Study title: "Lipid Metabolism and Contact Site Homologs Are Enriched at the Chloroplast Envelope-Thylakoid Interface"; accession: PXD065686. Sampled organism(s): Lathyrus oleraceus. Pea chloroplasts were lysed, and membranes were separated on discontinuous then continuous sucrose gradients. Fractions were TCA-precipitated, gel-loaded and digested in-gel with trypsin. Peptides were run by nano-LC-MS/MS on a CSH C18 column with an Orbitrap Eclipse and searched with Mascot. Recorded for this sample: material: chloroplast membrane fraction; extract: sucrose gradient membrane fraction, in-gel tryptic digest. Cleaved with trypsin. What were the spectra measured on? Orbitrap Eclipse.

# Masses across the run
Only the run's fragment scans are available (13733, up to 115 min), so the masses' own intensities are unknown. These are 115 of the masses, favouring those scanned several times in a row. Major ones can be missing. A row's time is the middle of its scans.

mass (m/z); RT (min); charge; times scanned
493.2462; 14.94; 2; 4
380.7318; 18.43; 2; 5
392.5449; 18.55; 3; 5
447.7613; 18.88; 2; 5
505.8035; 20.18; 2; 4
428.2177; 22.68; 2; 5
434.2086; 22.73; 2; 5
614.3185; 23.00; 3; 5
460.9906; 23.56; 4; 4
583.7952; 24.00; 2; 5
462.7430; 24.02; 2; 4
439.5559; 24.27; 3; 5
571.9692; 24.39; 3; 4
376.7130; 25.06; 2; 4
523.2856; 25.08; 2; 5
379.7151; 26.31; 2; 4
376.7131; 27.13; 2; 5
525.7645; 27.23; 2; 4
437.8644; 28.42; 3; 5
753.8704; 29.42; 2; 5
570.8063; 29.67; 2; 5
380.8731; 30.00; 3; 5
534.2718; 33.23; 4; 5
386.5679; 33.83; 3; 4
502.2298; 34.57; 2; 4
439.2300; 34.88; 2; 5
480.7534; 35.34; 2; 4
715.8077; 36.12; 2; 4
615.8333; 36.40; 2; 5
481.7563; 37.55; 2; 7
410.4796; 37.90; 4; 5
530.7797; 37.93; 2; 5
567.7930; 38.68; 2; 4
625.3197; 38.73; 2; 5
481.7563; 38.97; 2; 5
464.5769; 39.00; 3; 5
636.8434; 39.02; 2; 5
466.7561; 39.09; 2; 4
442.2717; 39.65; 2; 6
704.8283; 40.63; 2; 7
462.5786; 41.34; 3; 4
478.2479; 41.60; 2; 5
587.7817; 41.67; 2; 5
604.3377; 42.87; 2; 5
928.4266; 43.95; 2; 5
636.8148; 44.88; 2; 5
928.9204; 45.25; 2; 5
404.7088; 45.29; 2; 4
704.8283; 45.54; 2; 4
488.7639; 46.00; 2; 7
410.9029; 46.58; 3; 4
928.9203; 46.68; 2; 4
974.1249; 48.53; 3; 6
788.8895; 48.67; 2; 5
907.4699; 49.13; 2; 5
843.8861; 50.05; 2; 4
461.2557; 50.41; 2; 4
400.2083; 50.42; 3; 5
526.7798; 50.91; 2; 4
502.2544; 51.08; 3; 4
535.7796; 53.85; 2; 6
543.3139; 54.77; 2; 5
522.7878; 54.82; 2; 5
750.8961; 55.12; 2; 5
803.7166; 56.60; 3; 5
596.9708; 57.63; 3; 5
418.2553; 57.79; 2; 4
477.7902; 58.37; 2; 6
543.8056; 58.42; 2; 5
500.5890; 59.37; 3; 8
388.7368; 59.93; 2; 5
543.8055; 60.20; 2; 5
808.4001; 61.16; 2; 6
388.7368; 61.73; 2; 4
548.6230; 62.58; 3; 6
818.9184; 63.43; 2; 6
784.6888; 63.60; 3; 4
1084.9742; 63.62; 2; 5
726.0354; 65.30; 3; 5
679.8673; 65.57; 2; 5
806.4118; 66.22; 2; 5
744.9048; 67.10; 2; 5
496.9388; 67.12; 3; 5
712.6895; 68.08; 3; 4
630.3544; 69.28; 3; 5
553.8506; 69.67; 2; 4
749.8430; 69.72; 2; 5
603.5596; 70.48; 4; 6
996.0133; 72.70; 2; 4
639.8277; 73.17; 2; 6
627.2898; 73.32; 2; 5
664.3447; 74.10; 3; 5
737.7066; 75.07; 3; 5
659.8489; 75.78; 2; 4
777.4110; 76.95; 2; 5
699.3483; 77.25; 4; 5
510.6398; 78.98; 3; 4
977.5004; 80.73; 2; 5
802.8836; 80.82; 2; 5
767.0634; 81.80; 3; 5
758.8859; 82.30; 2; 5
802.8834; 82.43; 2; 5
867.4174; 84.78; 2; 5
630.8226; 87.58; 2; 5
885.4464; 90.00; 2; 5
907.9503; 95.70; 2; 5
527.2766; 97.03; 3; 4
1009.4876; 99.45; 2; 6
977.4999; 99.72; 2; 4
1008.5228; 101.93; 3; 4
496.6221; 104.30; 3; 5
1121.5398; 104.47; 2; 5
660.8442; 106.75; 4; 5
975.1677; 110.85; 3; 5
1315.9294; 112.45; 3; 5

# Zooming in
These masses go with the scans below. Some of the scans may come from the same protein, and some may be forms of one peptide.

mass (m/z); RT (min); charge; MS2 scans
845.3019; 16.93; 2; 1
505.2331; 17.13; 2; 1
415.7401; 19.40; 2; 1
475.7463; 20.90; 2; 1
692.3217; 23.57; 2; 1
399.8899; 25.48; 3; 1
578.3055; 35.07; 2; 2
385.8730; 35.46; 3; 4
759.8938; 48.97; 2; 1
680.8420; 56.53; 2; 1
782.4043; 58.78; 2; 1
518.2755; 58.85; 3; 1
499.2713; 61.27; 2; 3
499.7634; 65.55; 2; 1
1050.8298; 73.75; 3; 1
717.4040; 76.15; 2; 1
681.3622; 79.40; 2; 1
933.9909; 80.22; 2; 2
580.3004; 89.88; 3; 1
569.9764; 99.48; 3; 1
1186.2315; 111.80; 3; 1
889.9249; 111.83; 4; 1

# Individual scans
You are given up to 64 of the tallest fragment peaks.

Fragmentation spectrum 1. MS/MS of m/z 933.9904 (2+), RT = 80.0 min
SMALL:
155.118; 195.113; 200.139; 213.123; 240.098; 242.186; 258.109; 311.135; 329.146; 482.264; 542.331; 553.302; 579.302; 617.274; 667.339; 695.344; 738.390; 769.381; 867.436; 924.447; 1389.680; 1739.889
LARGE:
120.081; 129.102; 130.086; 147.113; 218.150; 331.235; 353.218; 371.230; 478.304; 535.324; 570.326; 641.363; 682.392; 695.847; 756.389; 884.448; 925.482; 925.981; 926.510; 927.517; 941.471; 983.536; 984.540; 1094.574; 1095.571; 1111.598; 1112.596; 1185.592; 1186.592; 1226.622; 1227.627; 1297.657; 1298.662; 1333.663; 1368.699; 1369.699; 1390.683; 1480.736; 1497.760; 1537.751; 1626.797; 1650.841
Candidates, best first: {"KLEQAADQGPFFGFIAK": "99%"}
Annotation:
F immonium 120.08
y1-18 129.10
y1-17 130.09
y1 147.11
y2-18 200.14
y2 218.15
internal-EQ-18 240.10
b2 242.19
internal-EQ 258.11
internal-EQA-18 311.14
internal-EQA 329.15
y3 331.24
b3-18 353.22
b3 371.23
y4 478.30
b4-17 482.26
y5 535.32
a5 542.33
b5-17 553.30
b5 570.33
b6 641.36
y6 682.39
b13^2 695.34
b7 756.39
b8 884.45
b9-17 924.45
precursor-17^2 925.48
precursor-17^2 iso1 925.98
y8 926.51
y8 iso1 927.52
b9 941.47
y9 983.54
y10-17 1094.57
y10 1111.60
b11 1185.59
y11 1226.62
y12 1297.66
y13 1368.70
b13 1389.68

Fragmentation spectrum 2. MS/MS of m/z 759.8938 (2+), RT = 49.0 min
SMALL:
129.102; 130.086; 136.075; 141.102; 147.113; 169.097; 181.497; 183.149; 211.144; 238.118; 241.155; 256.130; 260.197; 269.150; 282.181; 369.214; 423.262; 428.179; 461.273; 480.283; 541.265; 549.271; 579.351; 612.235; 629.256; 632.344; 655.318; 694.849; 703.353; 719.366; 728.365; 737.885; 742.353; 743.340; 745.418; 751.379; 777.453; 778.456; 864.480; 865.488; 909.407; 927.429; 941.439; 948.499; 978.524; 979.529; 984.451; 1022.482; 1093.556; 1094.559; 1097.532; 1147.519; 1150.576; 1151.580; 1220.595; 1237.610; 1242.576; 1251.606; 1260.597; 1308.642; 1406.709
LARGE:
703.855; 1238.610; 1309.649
Candidates, best first: {"LPASGDNSPTVGYIK": "99%"}
Annotation:
y1-18 129.10
y1-17 130.09
Y immonium 136.08
y1 147.11
a2 183.15
b2 211.14
internal-PAS-18 238.12
internal-PAS 256.13
y2 260.20
b3 282.18
b4 369.21
y3 423.26
internal-PASGD 428.18
y4 480.28
b6 541.27
y5 579.35
y14^2 703.35
precursor-17^2 751.38
y7 777.45
y8 864.48
y9 978.52
b11-17 1022.48
y10 1093.56
y11 1150.58
y12 1237.61
b13-17 1242.58
y13 1308.64

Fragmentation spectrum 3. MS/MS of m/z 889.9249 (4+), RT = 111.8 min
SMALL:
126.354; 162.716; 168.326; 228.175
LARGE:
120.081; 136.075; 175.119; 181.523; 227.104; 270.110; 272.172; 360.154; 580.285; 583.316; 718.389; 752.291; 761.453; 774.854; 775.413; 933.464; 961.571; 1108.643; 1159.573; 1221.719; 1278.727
Candidates, best first: {"QSLSYLDGSLPGDYGFDPLGLSDPEGTGGFIEPR": "60%", "other": "40%"}
Annotation:
F immonium 120.08
Y immonium 136.08
y1 175.12
internal-PE 227.10
internal-PGD 270.11
y2 272.17
internal-FDP 360.15
y11^2 580.29
y6 718.39
y7 775.41
y11 1159.57

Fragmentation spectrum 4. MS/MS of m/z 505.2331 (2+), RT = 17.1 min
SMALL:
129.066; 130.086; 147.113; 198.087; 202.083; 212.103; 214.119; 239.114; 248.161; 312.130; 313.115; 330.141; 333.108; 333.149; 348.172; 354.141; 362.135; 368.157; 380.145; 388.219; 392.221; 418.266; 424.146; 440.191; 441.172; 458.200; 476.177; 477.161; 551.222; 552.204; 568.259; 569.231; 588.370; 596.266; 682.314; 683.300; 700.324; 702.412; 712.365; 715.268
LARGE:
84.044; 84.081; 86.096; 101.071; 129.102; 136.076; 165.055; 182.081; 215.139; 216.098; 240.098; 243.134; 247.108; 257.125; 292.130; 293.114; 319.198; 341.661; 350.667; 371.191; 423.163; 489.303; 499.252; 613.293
Candidates, best first: {"LEQQNSQY": "98%"}
Annotation:
E-18 immonium 84.04
L/I immonium 86.10
Q immonium 101.07
Y immonium 136.08
y1 182.08
a2 215.14
b2 243.13
y2-18 292.13
y2-17 293.11
internal-QNS-18 312.13
internal-QNS 330.14
b3 371.19
y3-17 380.15
internal-QQNS 458.20
b4 499.25
b5-17 596.27
b5 613.29
b6-18 682.31
b6-17 683.30
b6 700.32
Probably co-isolated: KEKDPNVNVAVATK [z=3] - y1 147.11, y2 248.16, y3 319.20, y4 418.27, y5 489.30, y6 588.37, y7 702.41, b6 712.37

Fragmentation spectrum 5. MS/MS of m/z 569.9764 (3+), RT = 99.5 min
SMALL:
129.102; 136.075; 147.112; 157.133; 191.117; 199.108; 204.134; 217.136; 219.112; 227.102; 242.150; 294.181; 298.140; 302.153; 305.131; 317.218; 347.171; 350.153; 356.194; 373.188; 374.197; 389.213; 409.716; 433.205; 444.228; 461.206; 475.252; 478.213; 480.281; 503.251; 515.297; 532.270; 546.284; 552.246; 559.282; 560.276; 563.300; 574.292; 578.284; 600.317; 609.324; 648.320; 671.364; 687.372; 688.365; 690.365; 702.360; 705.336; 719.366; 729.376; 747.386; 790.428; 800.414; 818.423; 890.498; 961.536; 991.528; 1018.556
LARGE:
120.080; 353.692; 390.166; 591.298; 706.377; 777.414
Candidates, best first: {"FAMLGAVGAIAPEYLGK": "99%"}
Annotation:
F immonium 120.08
y1-18 129.10
Y immonium 136.08
y1 147.11
a2 191.12
internal-PE-28 199.11
y2 204.13
b2 219.11
internal-PE 227.10
internal-LGA 242.15
internal-APE 298.14
internal-MLG 302.15
y3 317.22
b3 350.15
y6^2 353.69
internal-AMLG 373.19
y7^2 389.21
internal-PEY 390.17
internal-APEY 461.21
y4 480.28
internal-PEYL 503.25
a6 563.30
b6 591.30
y5 609.32
y6-18 688.37
b7 690.37
y6 706.38
b8-18 729.38
b8 747.39
y7 777.41
a9 790.43
b9-18 800.41
b9 818.42
y8 890.50
y9 961.54
y10 1018.56

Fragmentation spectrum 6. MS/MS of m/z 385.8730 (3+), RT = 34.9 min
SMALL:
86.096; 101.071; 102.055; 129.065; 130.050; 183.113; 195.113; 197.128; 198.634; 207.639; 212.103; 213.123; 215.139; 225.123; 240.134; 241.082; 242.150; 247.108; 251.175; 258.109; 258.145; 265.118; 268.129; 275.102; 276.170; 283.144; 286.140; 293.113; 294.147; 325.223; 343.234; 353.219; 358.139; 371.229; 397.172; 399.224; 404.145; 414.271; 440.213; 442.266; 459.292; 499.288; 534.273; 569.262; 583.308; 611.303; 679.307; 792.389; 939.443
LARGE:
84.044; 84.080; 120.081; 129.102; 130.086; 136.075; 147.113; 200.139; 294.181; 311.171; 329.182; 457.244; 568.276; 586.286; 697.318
Candidates, best first: {"AKELQEYFK": "99%"}
Annotation:
E-18 immonium 84.04
K-17 immonium 84.08
L/I immonium 86.10
Q immonium 101.07
E immonium 102.06
F immonium 120.08
y1-18 129.10
y1-17 130.09
Y immonium 136.08
y1 147.11
b2-17 183.11
b2 200.14
b4-17^2 213.12
internal-KE-18 240.13
internal-LQ 242.15
internal-QE 258.11
internal-KE 258.15
internal-EY-28 265.12
internal-EY-18 275.10
y2-18 276.17
internal-EY 293.11
y2 294.18
b3-18 311.17
b3 329.18
internal-KEL-18 353.22
internal-KEL 371.23
a4 414.27
y3-17 440.21
b4 442.27
y3 457.24
internal-KELQ 499.29
y8-17^2 534.27
y4-18 568.28
y4-17 569.26
y4 586.29
y5-17 697.32
y7-17 939.44

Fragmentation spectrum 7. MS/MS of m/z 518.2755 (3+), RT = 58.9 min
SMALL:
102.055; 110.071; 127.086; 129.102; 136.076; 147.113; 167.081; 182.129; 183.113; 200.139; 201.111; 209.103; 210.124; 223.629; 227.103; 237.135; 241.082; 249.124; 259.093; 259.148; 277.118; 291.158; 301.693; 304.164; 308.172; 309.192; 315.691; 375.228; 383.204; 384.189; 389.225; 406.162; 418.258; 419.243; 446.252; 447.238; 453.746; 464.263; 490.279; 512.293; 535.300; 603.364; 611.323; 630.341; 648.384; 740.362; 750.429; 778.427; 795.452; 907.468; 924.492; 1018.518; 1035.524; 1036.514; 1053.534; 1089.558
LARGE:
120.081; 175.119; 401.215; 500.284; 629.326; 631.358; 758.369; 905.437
Candidates, best first: {"QVVHALFEEVPER": "99%"}
Annotation:
E immonium 102.06
H immonium 110.07
F immonium 120.08
y1 175.12
a2 200.14
y3^2 201.11
internal-HA 209.10
b2-18 210.12
b4-18^2 223.63
internal-PE 227.10
internal-VH 237.14
internal-EE-18 241.08
internal-FE-28 249.12
internal-EE 259.09
b5-18^2 259.15
internal-FE 277.12
y2 304.16
internal-VHA 308.17
b3-18 309.19
b6-18^2 315.69
y3-18 383.20
y3-17 384.19
b7-18^2 389.23
y3 401.22
internal-FEE 406.16
b4-18 446.25
b4-17 447.24
b8-18^2 453.75
b4 464.26
y4 500.28
b5 535.30
y5 629.33
b6-17 631.36
b6 648.38
y6-18 740.36
y6 758.37
b7-17 778.43
b7 795.45
y7 905.44
b8-17 907.47
b8 924.49
y8 1018.52
b9-18 1035.52
b9-17 1036.51
b9 1053.53
y9 1089.56

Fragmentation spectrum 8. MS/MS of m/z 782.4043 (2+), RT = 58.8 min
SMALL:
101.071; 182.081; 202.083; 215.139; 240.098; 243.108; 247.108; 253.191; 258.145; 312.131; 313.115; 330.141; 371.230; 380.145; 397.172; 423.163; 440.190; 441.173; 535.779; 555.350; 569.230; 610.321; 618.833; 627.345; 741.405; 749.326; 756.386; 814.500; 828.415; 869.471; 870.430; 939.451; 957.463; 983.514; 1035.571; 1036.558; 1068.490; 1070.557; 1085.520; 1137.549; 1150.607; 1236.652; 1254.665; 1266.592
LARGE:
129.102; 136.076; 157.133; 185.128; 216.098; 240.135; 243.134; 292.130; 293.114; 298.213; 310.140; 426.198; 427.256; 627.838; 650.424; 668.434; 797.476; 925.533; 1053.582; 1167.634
Relative to scan 4, this peptide measures about 554.34 Da heavier. Shared peaks include scan 4's y1. Shifted by that mass: scan 4's b2 to 797.48 (b7 here), b3 to 925.53 (b8 here), b5 to 1167.63 (b10 here), b6 to 1254.67 (b11 here).
Candidates, best first: {"ALIEKLEQQNSQY": "99%"}
Annotation:
Q immonium 101.07
Y immonium 136.08
a2 157.13
y1 182.08
b2 185.13
internal-NS 202.08
internal-IE-28 215.14
internal-SQ 216.10
internal-EK-18 240.14
internal-QN 243.11
internal-IE 243.13
internal-EK 258.15
y2-18 292.13
y2-17 293.11
b3 298.21
y2 310.14
internal-QNS-18 312.13
internal-QNS 330.14
internal-IEK 371.23
y3-17 380.15
y3 397.17
b4 427.26
b5 555.35
b11-18^2 618.83
b11^2 627.84
b6-18 650.42
b6 668.43
y6-18 749.33
b7 797.48
b8 925.53
b9-17 1036.56
y9 1137.55
b10-17 1150.61
b10 1167.63
b11-18 1236.65
b11 1254.67
y10 1266.59

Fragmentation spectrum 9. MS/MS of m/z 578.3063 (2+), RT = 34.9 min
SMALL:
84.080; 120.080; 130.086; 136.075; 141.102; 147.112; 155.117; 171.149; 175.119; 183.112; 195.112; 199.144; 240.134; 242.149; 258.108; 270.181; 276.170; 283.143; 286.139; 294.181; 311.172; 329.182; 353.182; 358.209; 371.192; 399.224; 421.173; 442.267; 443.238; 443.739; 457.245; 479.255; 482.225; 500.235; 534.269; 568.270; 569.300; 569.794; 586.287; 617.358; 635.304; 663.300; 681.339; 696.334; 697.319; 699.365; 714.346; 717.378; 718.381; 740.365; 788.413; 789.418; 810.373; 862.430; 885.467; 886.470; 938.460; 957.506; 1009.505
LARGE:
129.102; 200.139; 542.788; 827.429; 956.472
Same neutral mass as scan 6, at another charge and at about the same time. Shared peaks include scan 6's b2, b3, b4, y1, y2, y3 and y4.
Candidates, best first: {"AKELQEYFK": "99%"}
Annotation:
K-17 immonium 84.08
F immonium 120.08
y1-18 129.10
y1-17 130.09
Y immonium 136.08
y1 147.11
b2-17 183.11
b2 200.14
internal-LQ 242.15
internal-QE 258.11
y2-18 276.17
y2 294.18
b3-18 311.17
b3 329.18
internal-ELQ-18 353.18
internal-ELQ 371.19
internal-QEY 421.17
b4 442.27
y3 457.25
internal-ELQE 500.24
y8-17^2 534.27
y8^2 542.79
precursor-18^2 569.30
precursor-17^2 569.79
y4 586.29
y5-18 696.33
y5-17 697.32
b6 699.37
y5 714.35
y6 827.43
b7 862.43
y7-18 938.46
y7 956.47
b8 1009.51

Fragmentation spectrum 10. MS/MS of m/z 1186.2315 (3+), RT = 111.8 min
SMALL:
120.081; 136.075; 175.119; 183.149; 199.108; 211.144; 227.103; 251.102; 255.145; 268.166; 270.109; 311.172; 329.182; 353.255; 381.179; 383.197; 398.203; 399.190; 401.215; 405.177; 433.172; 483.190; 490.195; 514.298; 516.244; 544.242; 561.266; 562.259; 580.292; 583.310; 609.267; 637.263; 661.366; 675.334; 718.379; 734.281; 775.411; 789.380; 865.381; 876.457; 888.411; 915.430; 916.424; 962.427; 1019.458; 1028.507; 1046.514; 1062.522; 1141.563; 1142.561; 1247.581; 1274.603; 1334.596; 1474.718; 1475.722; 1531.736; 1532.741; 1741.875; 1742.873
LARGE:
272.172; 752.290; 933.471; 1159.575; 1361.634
Candidates, best first: {"QSLSYLDGSLPGDYGFDPLGLSDPEGTGGFIEPR": "99%"}
Annotation:
F immonium 120.08
Y immonium 136.08
y1 175.12
internal-LP-28 183.15
internal-PE-28 199.11
internal-LP 211.14
internal-PE 227.10
internal-SY 251.10
y2-17 255.15
internal-LPG 268.17
internal-PGD 270.11
y2 272.17
b3-18 311.17
b3 329.18
b4-18 398.20
b4-17 399.19
y3 401.22
internal-PGDY 433.17
internal-DYGF 483.19
internal-PGDYG 490.20
y4 514.30
b5-18 561.27
y11^2 580.29
internal-PLGLSD 583.31
internal-PGDYGF 637.26
y5 661.37
b6-17 675.33
y7 775.41
b7-18 789.38
y8 876.46
y9 933.47
b10-18 1046.51
y10 1062.52
y11-18 1141.56
y11-18 iso1 1142.56
y11 1159.58
y12 1274.60
y13 1361.63
y14 1474.72
y14 iso1 1475.72
y15 1531.74
y15 iso1 1532.74
y17 1741.88
y17 iso1 1742.87

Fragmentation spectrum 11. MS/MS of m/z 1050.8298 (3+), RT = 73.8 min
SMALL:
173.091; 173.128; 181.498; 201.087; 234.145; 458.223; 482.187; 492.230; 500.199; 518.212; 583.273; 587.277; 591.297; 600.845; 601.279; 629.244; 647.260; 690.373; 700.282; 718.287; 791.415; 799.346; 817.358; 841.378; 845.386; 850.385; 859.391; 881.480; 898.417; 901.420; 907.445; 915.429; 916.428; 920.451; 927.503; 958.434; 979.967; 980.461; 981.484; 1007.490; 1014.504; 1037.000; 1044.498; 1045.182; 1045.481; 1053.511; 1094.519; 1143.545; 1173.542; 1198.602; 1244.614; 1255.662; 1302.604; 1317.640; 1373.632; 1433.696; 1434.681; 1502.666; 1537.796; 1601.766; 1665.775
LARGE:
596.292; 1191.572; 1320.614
Candidates, best first: {"EATSEEAVVEKAEENTLEPSSETVVEESK": "99%"}
Annotation:
a2 173.09
b2 201.09
y2 234.15
internal-EKAE 458.22
y4 492.23
b5-18 500.20
b5 518.21
b11^2 587.28
y5 591.30
y11^2 596.29
internal-PSSETV 601.28
b6-18 629.24
b6 647.26
y6 690.37
b7-18 700.28
b7 718.29
y7 791.42
b8-18 799.35
b8 817.36
b16-18^2 850.39
b16^2 859.39
b9-18 898.42
b9 916.43
y8 920.45
b18^2 980.46
y9 1007.49
y19-18^2 1044.50
b10 1045.48
y19^2 1053.51
y10 1094.52
b11 1173.54
y11 1191.57
b12 1244.61
y12-18 1302.60
y12 1320.61
b13 1373.63
y13 1433.70
b14 1502.67

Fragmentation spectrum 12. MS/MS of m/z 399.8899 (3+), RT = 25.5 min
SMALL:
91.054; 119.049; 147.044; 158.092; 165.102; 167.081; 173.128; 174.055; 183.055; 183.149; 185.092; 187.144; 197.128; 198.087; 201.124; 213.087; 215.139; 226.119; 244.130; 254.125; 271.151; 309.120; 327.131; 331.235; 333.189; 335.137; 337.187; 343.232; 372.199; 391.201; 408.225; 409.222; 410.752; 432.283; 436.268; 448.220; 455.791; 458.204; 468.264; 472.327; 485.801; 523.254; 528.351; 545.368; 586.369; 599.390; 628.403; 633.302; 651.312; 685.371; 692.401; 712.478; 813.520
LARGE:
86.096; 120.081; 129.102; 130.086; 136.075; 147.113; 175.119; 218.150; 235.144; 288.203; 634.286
Candidates, best first: {"YVDKM[+15.9949]ITLAK": "99%"}
Annotation:
L/I immonium 86.10
y1-18 129.10
y1-17 130.09
Y immonium 136.08
y1 147.11
y2-17 201.12
y2 218.15
a2 235.14
y3 331.24
y7^2 410.75
y4 432.28
y8-64^2 436.27
y8^2 468.26
y5 545.37
y6-64 628.40
y6 692.40

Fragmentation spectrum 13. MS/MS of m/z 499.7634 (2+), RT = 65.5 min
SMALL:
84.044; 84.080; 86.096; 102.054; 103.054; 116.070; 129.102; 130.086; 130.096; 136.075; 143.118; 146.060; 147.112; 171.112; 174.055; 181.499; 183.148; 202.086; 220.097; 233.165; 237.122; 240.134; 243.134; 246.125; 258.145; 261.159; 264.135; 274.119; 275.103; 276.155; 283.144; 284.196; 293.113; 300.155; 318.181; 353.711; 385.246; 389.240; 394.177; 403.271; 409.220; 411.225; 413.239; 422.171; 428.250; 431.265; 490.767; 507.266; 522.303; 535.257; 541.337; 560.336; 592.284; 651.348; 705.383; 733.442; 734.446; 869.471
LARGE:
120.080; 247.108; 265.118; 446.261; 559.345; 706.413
Candidates, best first: {"Q[+0.9840]YFLGLEK": "99%"}
Annotation:
E-18 immonium 84.04
K-17 immonium 84.08
L/I immonium 86.10
a1 102.05
F immonium 120.08
y1-18 129.10
y1-17 130.09
Y immonium 136.08
internal-LG-28 143.12
y1 147.11
internal-LG 171.11
internal-FL-28 233.17
internal-LE 243.13
y2-18 258.15
internal-FL 261.16
a2 265.12
b2-18 275.10
y2 276.16
internal-LGL 284.20
b2 293.11
internal-GLE 300.16
internal-FLG 318.18
y6^2 353.71
y3 389.24
internal-LGLE 413.24
b3-18 422.17
y4-18 428.25
internal-FLGL 431.27
y4 446.26
b4-18 535.26
y5-18 541.34
y5 559.35
y6 706.41
y7 869.47

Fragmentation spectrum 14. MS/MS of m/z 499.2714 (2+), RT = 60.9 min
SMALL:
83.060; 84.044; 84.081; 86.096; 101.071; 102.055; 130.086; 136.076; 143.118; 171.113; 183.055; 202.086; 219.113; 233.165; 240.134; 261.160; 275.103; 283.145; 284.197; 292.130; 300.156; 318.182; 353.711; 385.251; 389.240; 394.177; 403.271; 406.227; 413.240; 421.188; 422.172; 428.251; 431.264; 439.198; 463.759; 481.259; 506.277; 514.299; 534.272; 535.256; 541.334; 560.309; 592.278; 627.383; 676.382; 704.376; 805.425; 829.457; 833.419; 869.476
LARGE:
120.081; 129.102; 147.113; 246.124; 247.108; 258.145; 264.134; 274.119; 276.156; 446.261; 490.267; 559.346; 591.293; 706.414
Relative to scan 13, the neutral mass is about 0.98 Da lighter. Recurring here: scan 13's y1, y2, y3, y4, y5, y6, y6^2 and y7. Moved by the same mass: scan 13's b2 to 292.13.
Candidates, best first: {"QYFLGLEK": "99%"}
Annotation:
E-18 immonium 84.04
K-17 immonium 84.08
L/I immonium 86.10
a1 101.07
E immonium 102.06
F immonium 120.08
y1-18 129.10
y1-17 130.09
Y immonium 136.08
internal-LG-28 143.12
y1 147.11
internal-LG 171.11
internal-FL-28 233.17
y2-18 258.15
internal-FL 261.16
a2 264.13
b2-18 274.12
b2-17 275.10
y2 276.16
internal-LGL 284.20
b2 292.13
internal-GLE 300.16
internal-FLG 318.18
y6^2 353.71
y3 389.24
internal-LGLE 413.24
b3-18 421.19
b3-17 422.17
y4-18 428.25
internal-FLGL 431.26
b3 439.20
y4 446.26
precursor-18^2 490.27
b4-18 534.27
b4-17 535.26
y5-18 541.33
y5 559.35
b5-18 591.29
b5-17 592.28
b6-18 704.38
y6 706.41
b7-18 833.42
y7 869.48

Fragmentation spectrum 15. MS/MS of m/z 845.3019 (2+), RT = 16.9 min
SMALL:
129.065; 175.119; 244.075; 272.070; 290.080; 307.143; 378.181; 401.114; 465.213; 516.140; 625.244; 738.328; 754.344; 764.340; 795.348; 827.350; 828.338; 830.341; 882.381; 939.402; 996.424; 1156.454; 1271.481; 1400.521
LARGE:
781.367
Candidates, best first: {"EC[+57.0215]EDC[+57.0215]GGSGIC[+57.0215]SAC[+57.0215]K": "99%"}
Annotation:
b2-18 272.07
b2 290.08
y2 307.14
y3 378.18
b3-18 401.11
y4 465.21
b4-18 516.14
y5 625.24
y6 738.33
y7 795.35
y8 882.38
y9 939.40
y10 996.42
y11 1156.45
y12 1271.48
y13 1400.52

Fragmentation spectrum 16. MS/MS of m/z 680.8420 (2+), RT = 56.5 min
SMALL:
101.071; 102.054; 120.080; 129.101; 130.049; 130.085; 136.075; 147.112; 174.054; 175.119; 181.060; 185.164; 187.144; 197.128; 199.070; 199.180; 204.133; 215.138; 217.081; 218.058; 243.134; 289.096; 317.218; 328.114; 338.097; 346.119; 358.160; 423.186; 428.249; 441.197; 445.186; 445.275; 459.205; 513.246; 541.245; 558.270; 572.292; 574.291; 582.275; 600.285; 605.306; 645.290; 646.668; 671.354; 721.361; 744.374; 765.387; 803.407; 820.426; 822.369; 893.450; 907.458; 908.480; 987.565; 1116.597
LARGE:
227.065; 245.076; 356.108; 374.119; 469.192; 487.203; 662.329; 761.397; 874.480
Candidates, best first: {"EDEIIVGC[+57.0215]QLGK": "99%"}
Annotation:
Q immonium 101.07
a1 102.05
y1-18 129.10
y1-17 130.09
y1 147.11
y2 204.13
internal-EI-28 215.14
a2 217.08
internal-GC[+57.0215] 218.06
b2-18 227.07
internal-EI 243.13
b2 245.08
internal-C[+57.0215]Q 289.10
y3 317.22
internal-GC[+57.0215]Q 346.12
b3-18 356.11
internal-DEI 358.16
b3 374.12
y4-17 428.25
internal-VGC[+57.0215]Q 445.19
y4 445.28
a4 459.21
b4-18 469.19
b4 487.20
a5 572.29
b5-18 582.28
b5 600.29
y5 605.31
y6 662.33
y7-17 744.37
y7 761.40
y8 874.48
y9 987.57
y10 1116.60

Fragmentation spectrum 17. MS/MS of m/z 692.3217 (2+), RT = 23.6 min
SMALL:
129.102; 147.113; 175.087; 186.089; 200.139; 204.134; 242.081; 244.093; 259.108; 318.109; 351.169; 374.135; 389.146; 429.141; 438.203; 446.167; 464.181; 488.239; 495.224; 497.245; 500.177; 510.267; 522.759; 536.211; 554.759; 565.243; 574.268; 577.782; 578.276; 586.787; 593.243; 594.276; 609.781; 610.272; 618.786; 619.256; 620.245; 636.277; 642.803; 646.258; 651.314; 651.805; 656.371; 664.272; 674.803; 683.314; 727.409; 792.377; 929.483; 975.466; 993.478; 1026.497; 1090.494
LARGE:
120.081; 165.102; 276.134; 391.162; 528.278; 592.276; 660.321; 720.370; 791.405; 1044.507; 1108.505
Candidates, best first: {"FQDW[+15.9949]AKPGSM[+15.9949]GK": "90%"}
Annotation:
F immonium 120.08
y1-18 129.10
y1 147.11
internal-AK 200.14
y2 204.13
internal-QD 244.09
b2-17 259.11
b2 276.13
internal-DW[+15.9949] 318.11
y3 351.17
b3-17 374.14
internal-DW[+15.9949]A 389.15
b3 391.16
y4 438.20
internal-QDW[+15.9949] 446.17
y9-18^2 488.24
y5 495.22
y9^2 497.25
y10-64^2 522.76
y6-64 528.28
y10^2 554.76
y6-18 574.27
y11-64^2 586.79
y6 592.28
y11-18^2 609.78
y11^2 618.79
a5 636.28
b5-18 646.26
y7-64 656.37
precursor-64^2 660.32
b5 664.27
precursor-18^2 683.31
y7 720.37
y8-64 727.41
y8 791.41
y9-64 929.48
y9-18 975.47
y9 993.48
y10-64 1044.51
y10-18 1090.49
y10 1108.51

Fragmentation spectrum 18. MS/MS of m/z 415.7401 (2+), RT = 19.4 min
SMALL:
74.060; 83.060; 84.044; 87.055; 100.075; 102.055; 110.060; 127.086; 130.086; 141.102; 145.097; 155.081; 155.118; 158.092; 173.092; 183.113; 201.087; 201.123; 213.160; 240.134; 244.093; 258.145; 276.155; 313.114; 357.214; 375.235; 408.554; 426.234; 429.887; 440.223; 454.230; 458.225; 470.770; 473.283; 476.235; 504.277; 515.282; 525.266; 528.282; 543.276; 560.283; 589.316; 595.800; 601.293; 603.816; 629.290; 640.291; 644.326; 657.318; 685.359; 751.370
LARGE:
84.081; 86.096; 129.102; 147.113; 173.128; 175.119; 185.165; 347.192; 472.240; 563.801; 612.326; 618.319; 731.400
Candidates, best first: {"VINESLR": "99%"}
Annotation:
E-18 immonium 84.04
L/I immonium 86.10
N immonium 87.06
E immonium 102.06
y1-17 158.09
y1 175.12
a2 185.17
b2 213.16
y3 375.24
y4 504.28
a5 515.28
b5-18 525.27
b5 543.28
y5-17 601.29
y5 618.32
y6 731.40
Probably co-isolated: KLDDANLEAEK [z=3] - y1 147.11, y2 276.16, y3 347.19, b3 357.21, b4 472.24, y4 476.24, y5 589.32, b6 657.32

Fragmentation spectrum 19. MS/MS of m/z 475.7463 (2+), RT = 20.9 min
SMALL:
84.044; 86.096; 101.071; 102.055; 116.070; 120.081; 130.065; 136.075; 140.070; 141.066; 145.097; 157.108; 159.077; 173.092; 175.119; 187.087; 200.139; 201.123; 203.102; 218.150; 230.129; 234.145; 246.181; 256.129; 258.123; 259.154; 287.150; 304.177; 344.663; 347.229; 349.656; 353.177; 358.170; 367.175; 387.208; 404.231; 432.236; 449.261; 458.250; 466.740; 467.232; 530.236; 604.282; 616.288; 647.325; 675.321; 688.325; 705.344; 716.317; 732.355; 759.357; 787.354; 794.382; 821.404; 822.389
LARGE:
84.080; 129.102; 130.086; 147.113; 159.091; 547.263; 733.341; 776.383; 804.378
Candidates, best first: {"RFQDWAK": "99%"}
Annotation:
Q-17 immonium 84.04
K-17 immonium 84.08
Q immonium 101.07
F immonium 120.08
y1-18 129.10
y1-17 130.09
y1 147.11
W immonium 159.09
y2-18 200.14
y2-17 201.12
y2 218.15
internal-WA-28 230.13
internal-WA 258.12
b2-17 287.15
b2 304.18
b5-18^2 358.17
b5^2 367.18
y3 404.23
b3 432.24
precursor-18^2 466.74
precursor-17^2 467.23
b4-17 530.24
b4 547.26
a5 705.34
b5-17 716.32
b5 733.34
a6 776.38
b6-17 787.35
y6 794.38
b6 804.38

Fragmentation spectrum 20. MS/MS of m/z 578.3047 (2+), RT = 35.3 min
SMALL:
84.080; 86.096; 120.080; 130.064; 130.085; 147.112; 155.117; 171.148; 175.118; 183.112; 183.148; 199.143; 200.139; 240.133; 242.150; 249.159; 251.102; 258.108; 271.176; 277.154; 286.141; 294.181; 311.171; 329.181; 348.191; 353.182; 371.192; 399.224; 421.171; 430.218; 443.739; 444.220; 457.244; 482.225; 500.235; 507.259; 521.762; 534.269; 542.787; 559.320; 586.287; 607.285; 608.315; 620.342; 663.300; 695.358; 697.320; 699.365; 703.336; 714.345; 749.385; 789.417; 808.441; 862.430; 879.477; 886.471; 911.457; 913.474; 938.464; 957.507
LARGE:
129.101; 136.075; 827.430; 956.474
The same neutral mass as scan 6, in a different charge state and at about the same time. Recurring here: that scan's b2, b3, y1, y2, y3 and y4.
Candidates, best first: {"AKELQEYFK": "99%"}
Annotation:
K-17 immonium 84.08
L/I immonium 86.10
F immonium 120.08
y1-18 129.10
y1-17 130.09
Y immonium 136.08
y1 147.11
b2-17 183.11
b2 200.14
internal-LQ 242.15
internal-QE 258.11
y2-17 277.15
y2 294.18
b3-18 311.17
b3 329.18
internal-ELQ-18 353.18
internal-ELQ 371.19
internal-QEY 421.17
y3 457.24
internal-ELQE 500.24
y8-17^2 534.27
y8^2 542.79
y4 586.29
y5-17 697.32
b6 699.37
y5 714.35
y6 827.43
b7 862.43
y7-18 938.46
y7 956.47

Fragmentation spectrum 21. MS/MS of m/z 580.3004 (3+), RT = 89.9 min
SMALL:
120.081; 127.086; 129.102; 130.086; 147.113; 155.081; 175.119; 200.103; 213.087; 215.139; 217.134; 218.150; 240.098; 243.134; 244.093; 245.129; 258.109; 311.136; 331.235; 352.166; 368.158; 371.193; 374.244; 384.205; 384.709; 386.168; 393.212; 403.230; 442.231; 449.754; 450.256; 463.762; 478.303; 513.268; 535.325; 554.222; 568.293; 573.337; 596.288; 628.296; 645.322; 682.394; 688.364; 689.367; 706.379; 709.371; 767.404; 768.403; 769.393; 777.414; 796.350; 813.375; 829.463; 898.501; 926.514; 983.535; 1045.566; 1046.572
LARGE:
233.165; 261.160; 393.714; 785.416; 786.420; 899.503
Against scan 1, the neutral mass is about 128.09 Da lighter. Recurring here: scan 1's y1, y2, y3, y4, y5, y6, y8 and y9. Moved by the same mass: that scan's b5 to 442.23 (b4 here), b6 to 513.27 (b5 here), b7 to 628.30 (b6 here), b9 to 813.38 (b8 here).
Candidates, best first: {"LEQAADQGPFFGFIAK": "99%"}
Annotation:
F immonium 120.08
y1-18 129.10
y1-17 130.09
y1 147.11
a2 215.14
y2 218.15
b2 243.13
internal-AAD 258.11
y3 331.24
internal-FFG 352.17
b3 371.19
internal-QAAD 386.17
b4 442.23
y8^2 463.76
y4 478.30
b5 513.27
y5 535.33
internal-PFFGF 596.29
b6 628.30
y6 682.39
internal-PFFGFI 709.37
b8-17 796.35
b8 813.38
y7 829.46
y8 926.51
y9 983.54
Probably co-isolated: IFLPDGLLDR [z=2] - y1 175.12, b2 261.16, b3 374.24, y3 403.23, y5 573.34, y6 688.36, y7 785.42, y8 898.50, y9 1045.57

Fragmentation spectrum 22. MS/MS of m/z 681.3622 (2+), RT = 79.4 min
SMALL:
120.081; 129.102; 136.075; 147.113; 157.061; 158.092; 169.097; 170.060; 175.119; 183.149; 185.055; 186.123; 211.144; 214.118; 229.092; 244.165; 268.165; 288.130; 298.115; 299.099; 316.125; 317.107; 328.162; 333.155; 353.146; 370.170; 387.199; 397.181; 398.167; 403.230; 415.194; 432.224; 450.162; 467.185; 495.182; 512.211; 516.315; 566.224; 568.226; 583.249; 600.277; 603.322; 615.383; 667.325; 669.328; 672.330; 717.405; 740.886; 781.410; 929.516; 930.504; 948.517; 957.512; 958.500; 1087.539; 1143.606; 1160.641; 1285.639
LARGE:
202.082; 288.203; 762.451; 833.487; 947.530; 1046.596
Candidates, best first: {"SNNVNAFVLDLR": "99%"}
Annotation:
F immonium 120.08
y1-17 158.09
y1 175.12
b2-17 185.06
internal-NV-28 186.12
b2 202.08
internal-NV 214.12
internal-NN 229.09
a3 288.13
y2 288.20
b3-18 298.12
b3-17 299.10
b3 316.13
internal-NNV 328.16
internal-NAF 333.16
a4 387.20
b4-18 397.18
b4-17 398.17
y3 403.23
b4 415.19
internal-VNAF 432.22
b5-17 512.21
y4 516.32
b6-17 583.25
b6 600.28
y5 615.38
y6 762.45
y7 833.49
y8-18 929.52
y8-17 930.50
y8 947.53
y9 1046.60
y10-17 1143.61
y10 1160.64

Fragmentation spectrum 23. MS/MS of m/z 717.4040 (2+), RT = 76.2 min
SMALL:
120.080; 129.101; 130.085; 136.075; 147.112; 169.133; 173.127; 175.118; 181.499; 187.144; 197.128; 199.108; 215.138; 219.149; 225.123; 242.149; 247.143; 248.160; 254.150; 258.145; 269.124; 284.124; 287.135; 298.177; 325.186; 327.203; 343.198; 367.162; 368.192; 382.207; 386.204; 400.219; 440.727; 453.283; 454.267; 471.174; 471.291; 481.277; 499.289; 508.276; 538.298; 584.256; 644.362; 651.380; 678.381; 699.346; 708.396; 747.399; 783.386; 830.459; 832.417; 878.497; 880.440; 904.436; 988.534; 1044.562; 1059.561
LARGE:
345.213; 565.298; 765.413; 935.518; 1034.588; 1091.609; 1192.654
Candidates, best first: {"GALTGVGISIGYPTK": "99%"}
Annotation:
y1-18 129.10
y1-17 130.09
Y immonium 136.08
y1 147.11
internal-LT-28 187.14
internal-LT-18 197.13
internal-PT 199.11
internal-LT 215.14
b3 242.15
y2 248.16
internal-TGV 258.15
b4-18 325.19
y3-18 327.20
b4 343.20
y3 345.21
b5-18 382.21
b5 400.22
a6 471.29
b6-18 481.28
b6 499.29
y4 508.28
b7-18 538.30
y5 565.30
y13-18^2 644.36
b8-18 651.38
y6 678.38
precursor-18^2 708.40
y7-18 747.40
y7 765.41
y8 878.50
y9 935.52
y10 1034.59
y11 1091.61
y12 1192.65

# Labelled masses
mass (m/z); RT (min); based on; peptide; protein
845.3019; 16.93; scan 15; EC[+57.0215]EDC[+57.0215]GGSGIC[+57.0215]SAC[+57.0215]K; DUF7895 domain-containing protein (A0A9D4VS05)
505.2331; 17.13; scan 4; LEQQNSQY; Uncharacterized protein (A0A9D5A9F7)
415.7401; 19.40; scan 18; VINESLR; Protein LUTEIN DEFICIENT 5, chloroplastic (A0A9D4XWY2)
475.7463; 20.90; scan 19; RFQDWAK; lhca3
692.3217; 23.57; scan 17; FQDW[+15.9949]AKPGSM[+15.9949]GK; lhca3
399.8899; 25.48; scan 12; YVDKM[+15.9949]ITLAK; Large ribosomal subunit protein bL17c (A0A9D5AH55)
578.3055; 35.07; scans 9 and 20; AKELQEYFK; Light-harvesting complex-like protein ohp2 (A0A9D5A721)
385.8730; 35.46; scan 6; AKELQEYFK; Light-harvesting complex-like protein ohp2 (A0A9D5A721)
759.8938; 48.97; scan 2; LPASGDNSPTVGYIK; C-terminal processing peptidase (A0A9D4WAY5)
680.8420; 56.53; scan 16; EDEIIVGC[+57.0215]QLGK; Rhodanese domain-containing protein (A0A9D4YGF7)
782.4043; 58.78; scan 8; ALIEKLEQQNSQY; Uncharacterized protein (A0A9D5A9F7)
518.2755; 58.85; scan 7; QVVHALFEEVPER; Large ribosomal subunit protein bL17c (A0A9D5AH55)
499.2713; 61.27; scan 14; QYFLGLEK; lhca3
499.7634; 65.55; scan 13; Q[+0.9840]YFLGLEK; lhca3
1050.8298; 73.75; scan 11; EATSEEAVVEKAEENTLEPSSETVVEESK; Cytochrome c oxidase subunit 6b-1 (A0A9D4YBY6)
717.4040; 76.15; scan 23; GALTGVGISIGYPTK; C-terminal processing peptidase (A0A9D4WAY5)
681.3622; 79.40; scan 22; SNNVNAFVLDLR; C-terminal processing peptidase (A0A9D4WAY5)
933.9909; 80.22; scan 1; KLEQAADQGPFFGFIAK; Light-harvesting complex-like protein ohp2 (A0A9D5A721)
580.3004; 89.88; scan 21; LEQAADQGPFFGFIAK; Light-harvesting complex-like protein ohp2 (A0A9D5A721)
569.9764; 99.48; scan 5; FAMLGAVGAIAPEYLGK; lhca3
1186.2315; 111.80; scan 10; QSLSYLDGSLPGDYGFDPLGLSDPEGTGGFIEPR; lhca3
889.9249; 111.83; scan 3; QSLSYLDGSLPGDYGFDPLGLSDPEGTGGFIEPR (uncertain); lhca3, if the peptide is right

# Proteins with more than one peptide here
- Scans 1, 6, 9, 20 and 21: 3 peptides of Light-harvesting complex-like protein ohp2 (KIW84_065149, A0A9D5A721). These scans cover residues 128-136 and 139-155 of its 199 residues.
- Scans 2, 22 and 23: 3 peptides of C-terminal processing peptidase (KIW84_063777, A0A9D4WAY5). These scans cover residues 192-206, 296-310 and 331-342 of its 500 residues.
- Scans 4 and 8: 2 peptides of Uncharacterized protein (KIW84_065278, A0A9D5A9F7). These scans cover residues 278-290 of its 290 residues.
- Scans 5, 10, 13, 14, 17 and 19: 5 peptides of Chlorophyll a-b binding protein 3, chloroplastic (lhca3, Q32904). These scans cover residues 63-96, 108-124 and 172-192 of its 275 residues. Scan 3 may belong here too.
- Scans 7 and 12: 2 peptides of Large ribosomal subunit protein bL17c (KIW84_054175, A0A9D5AH55). These scans cover residues 148-157 and 175-187 of its 218 residues.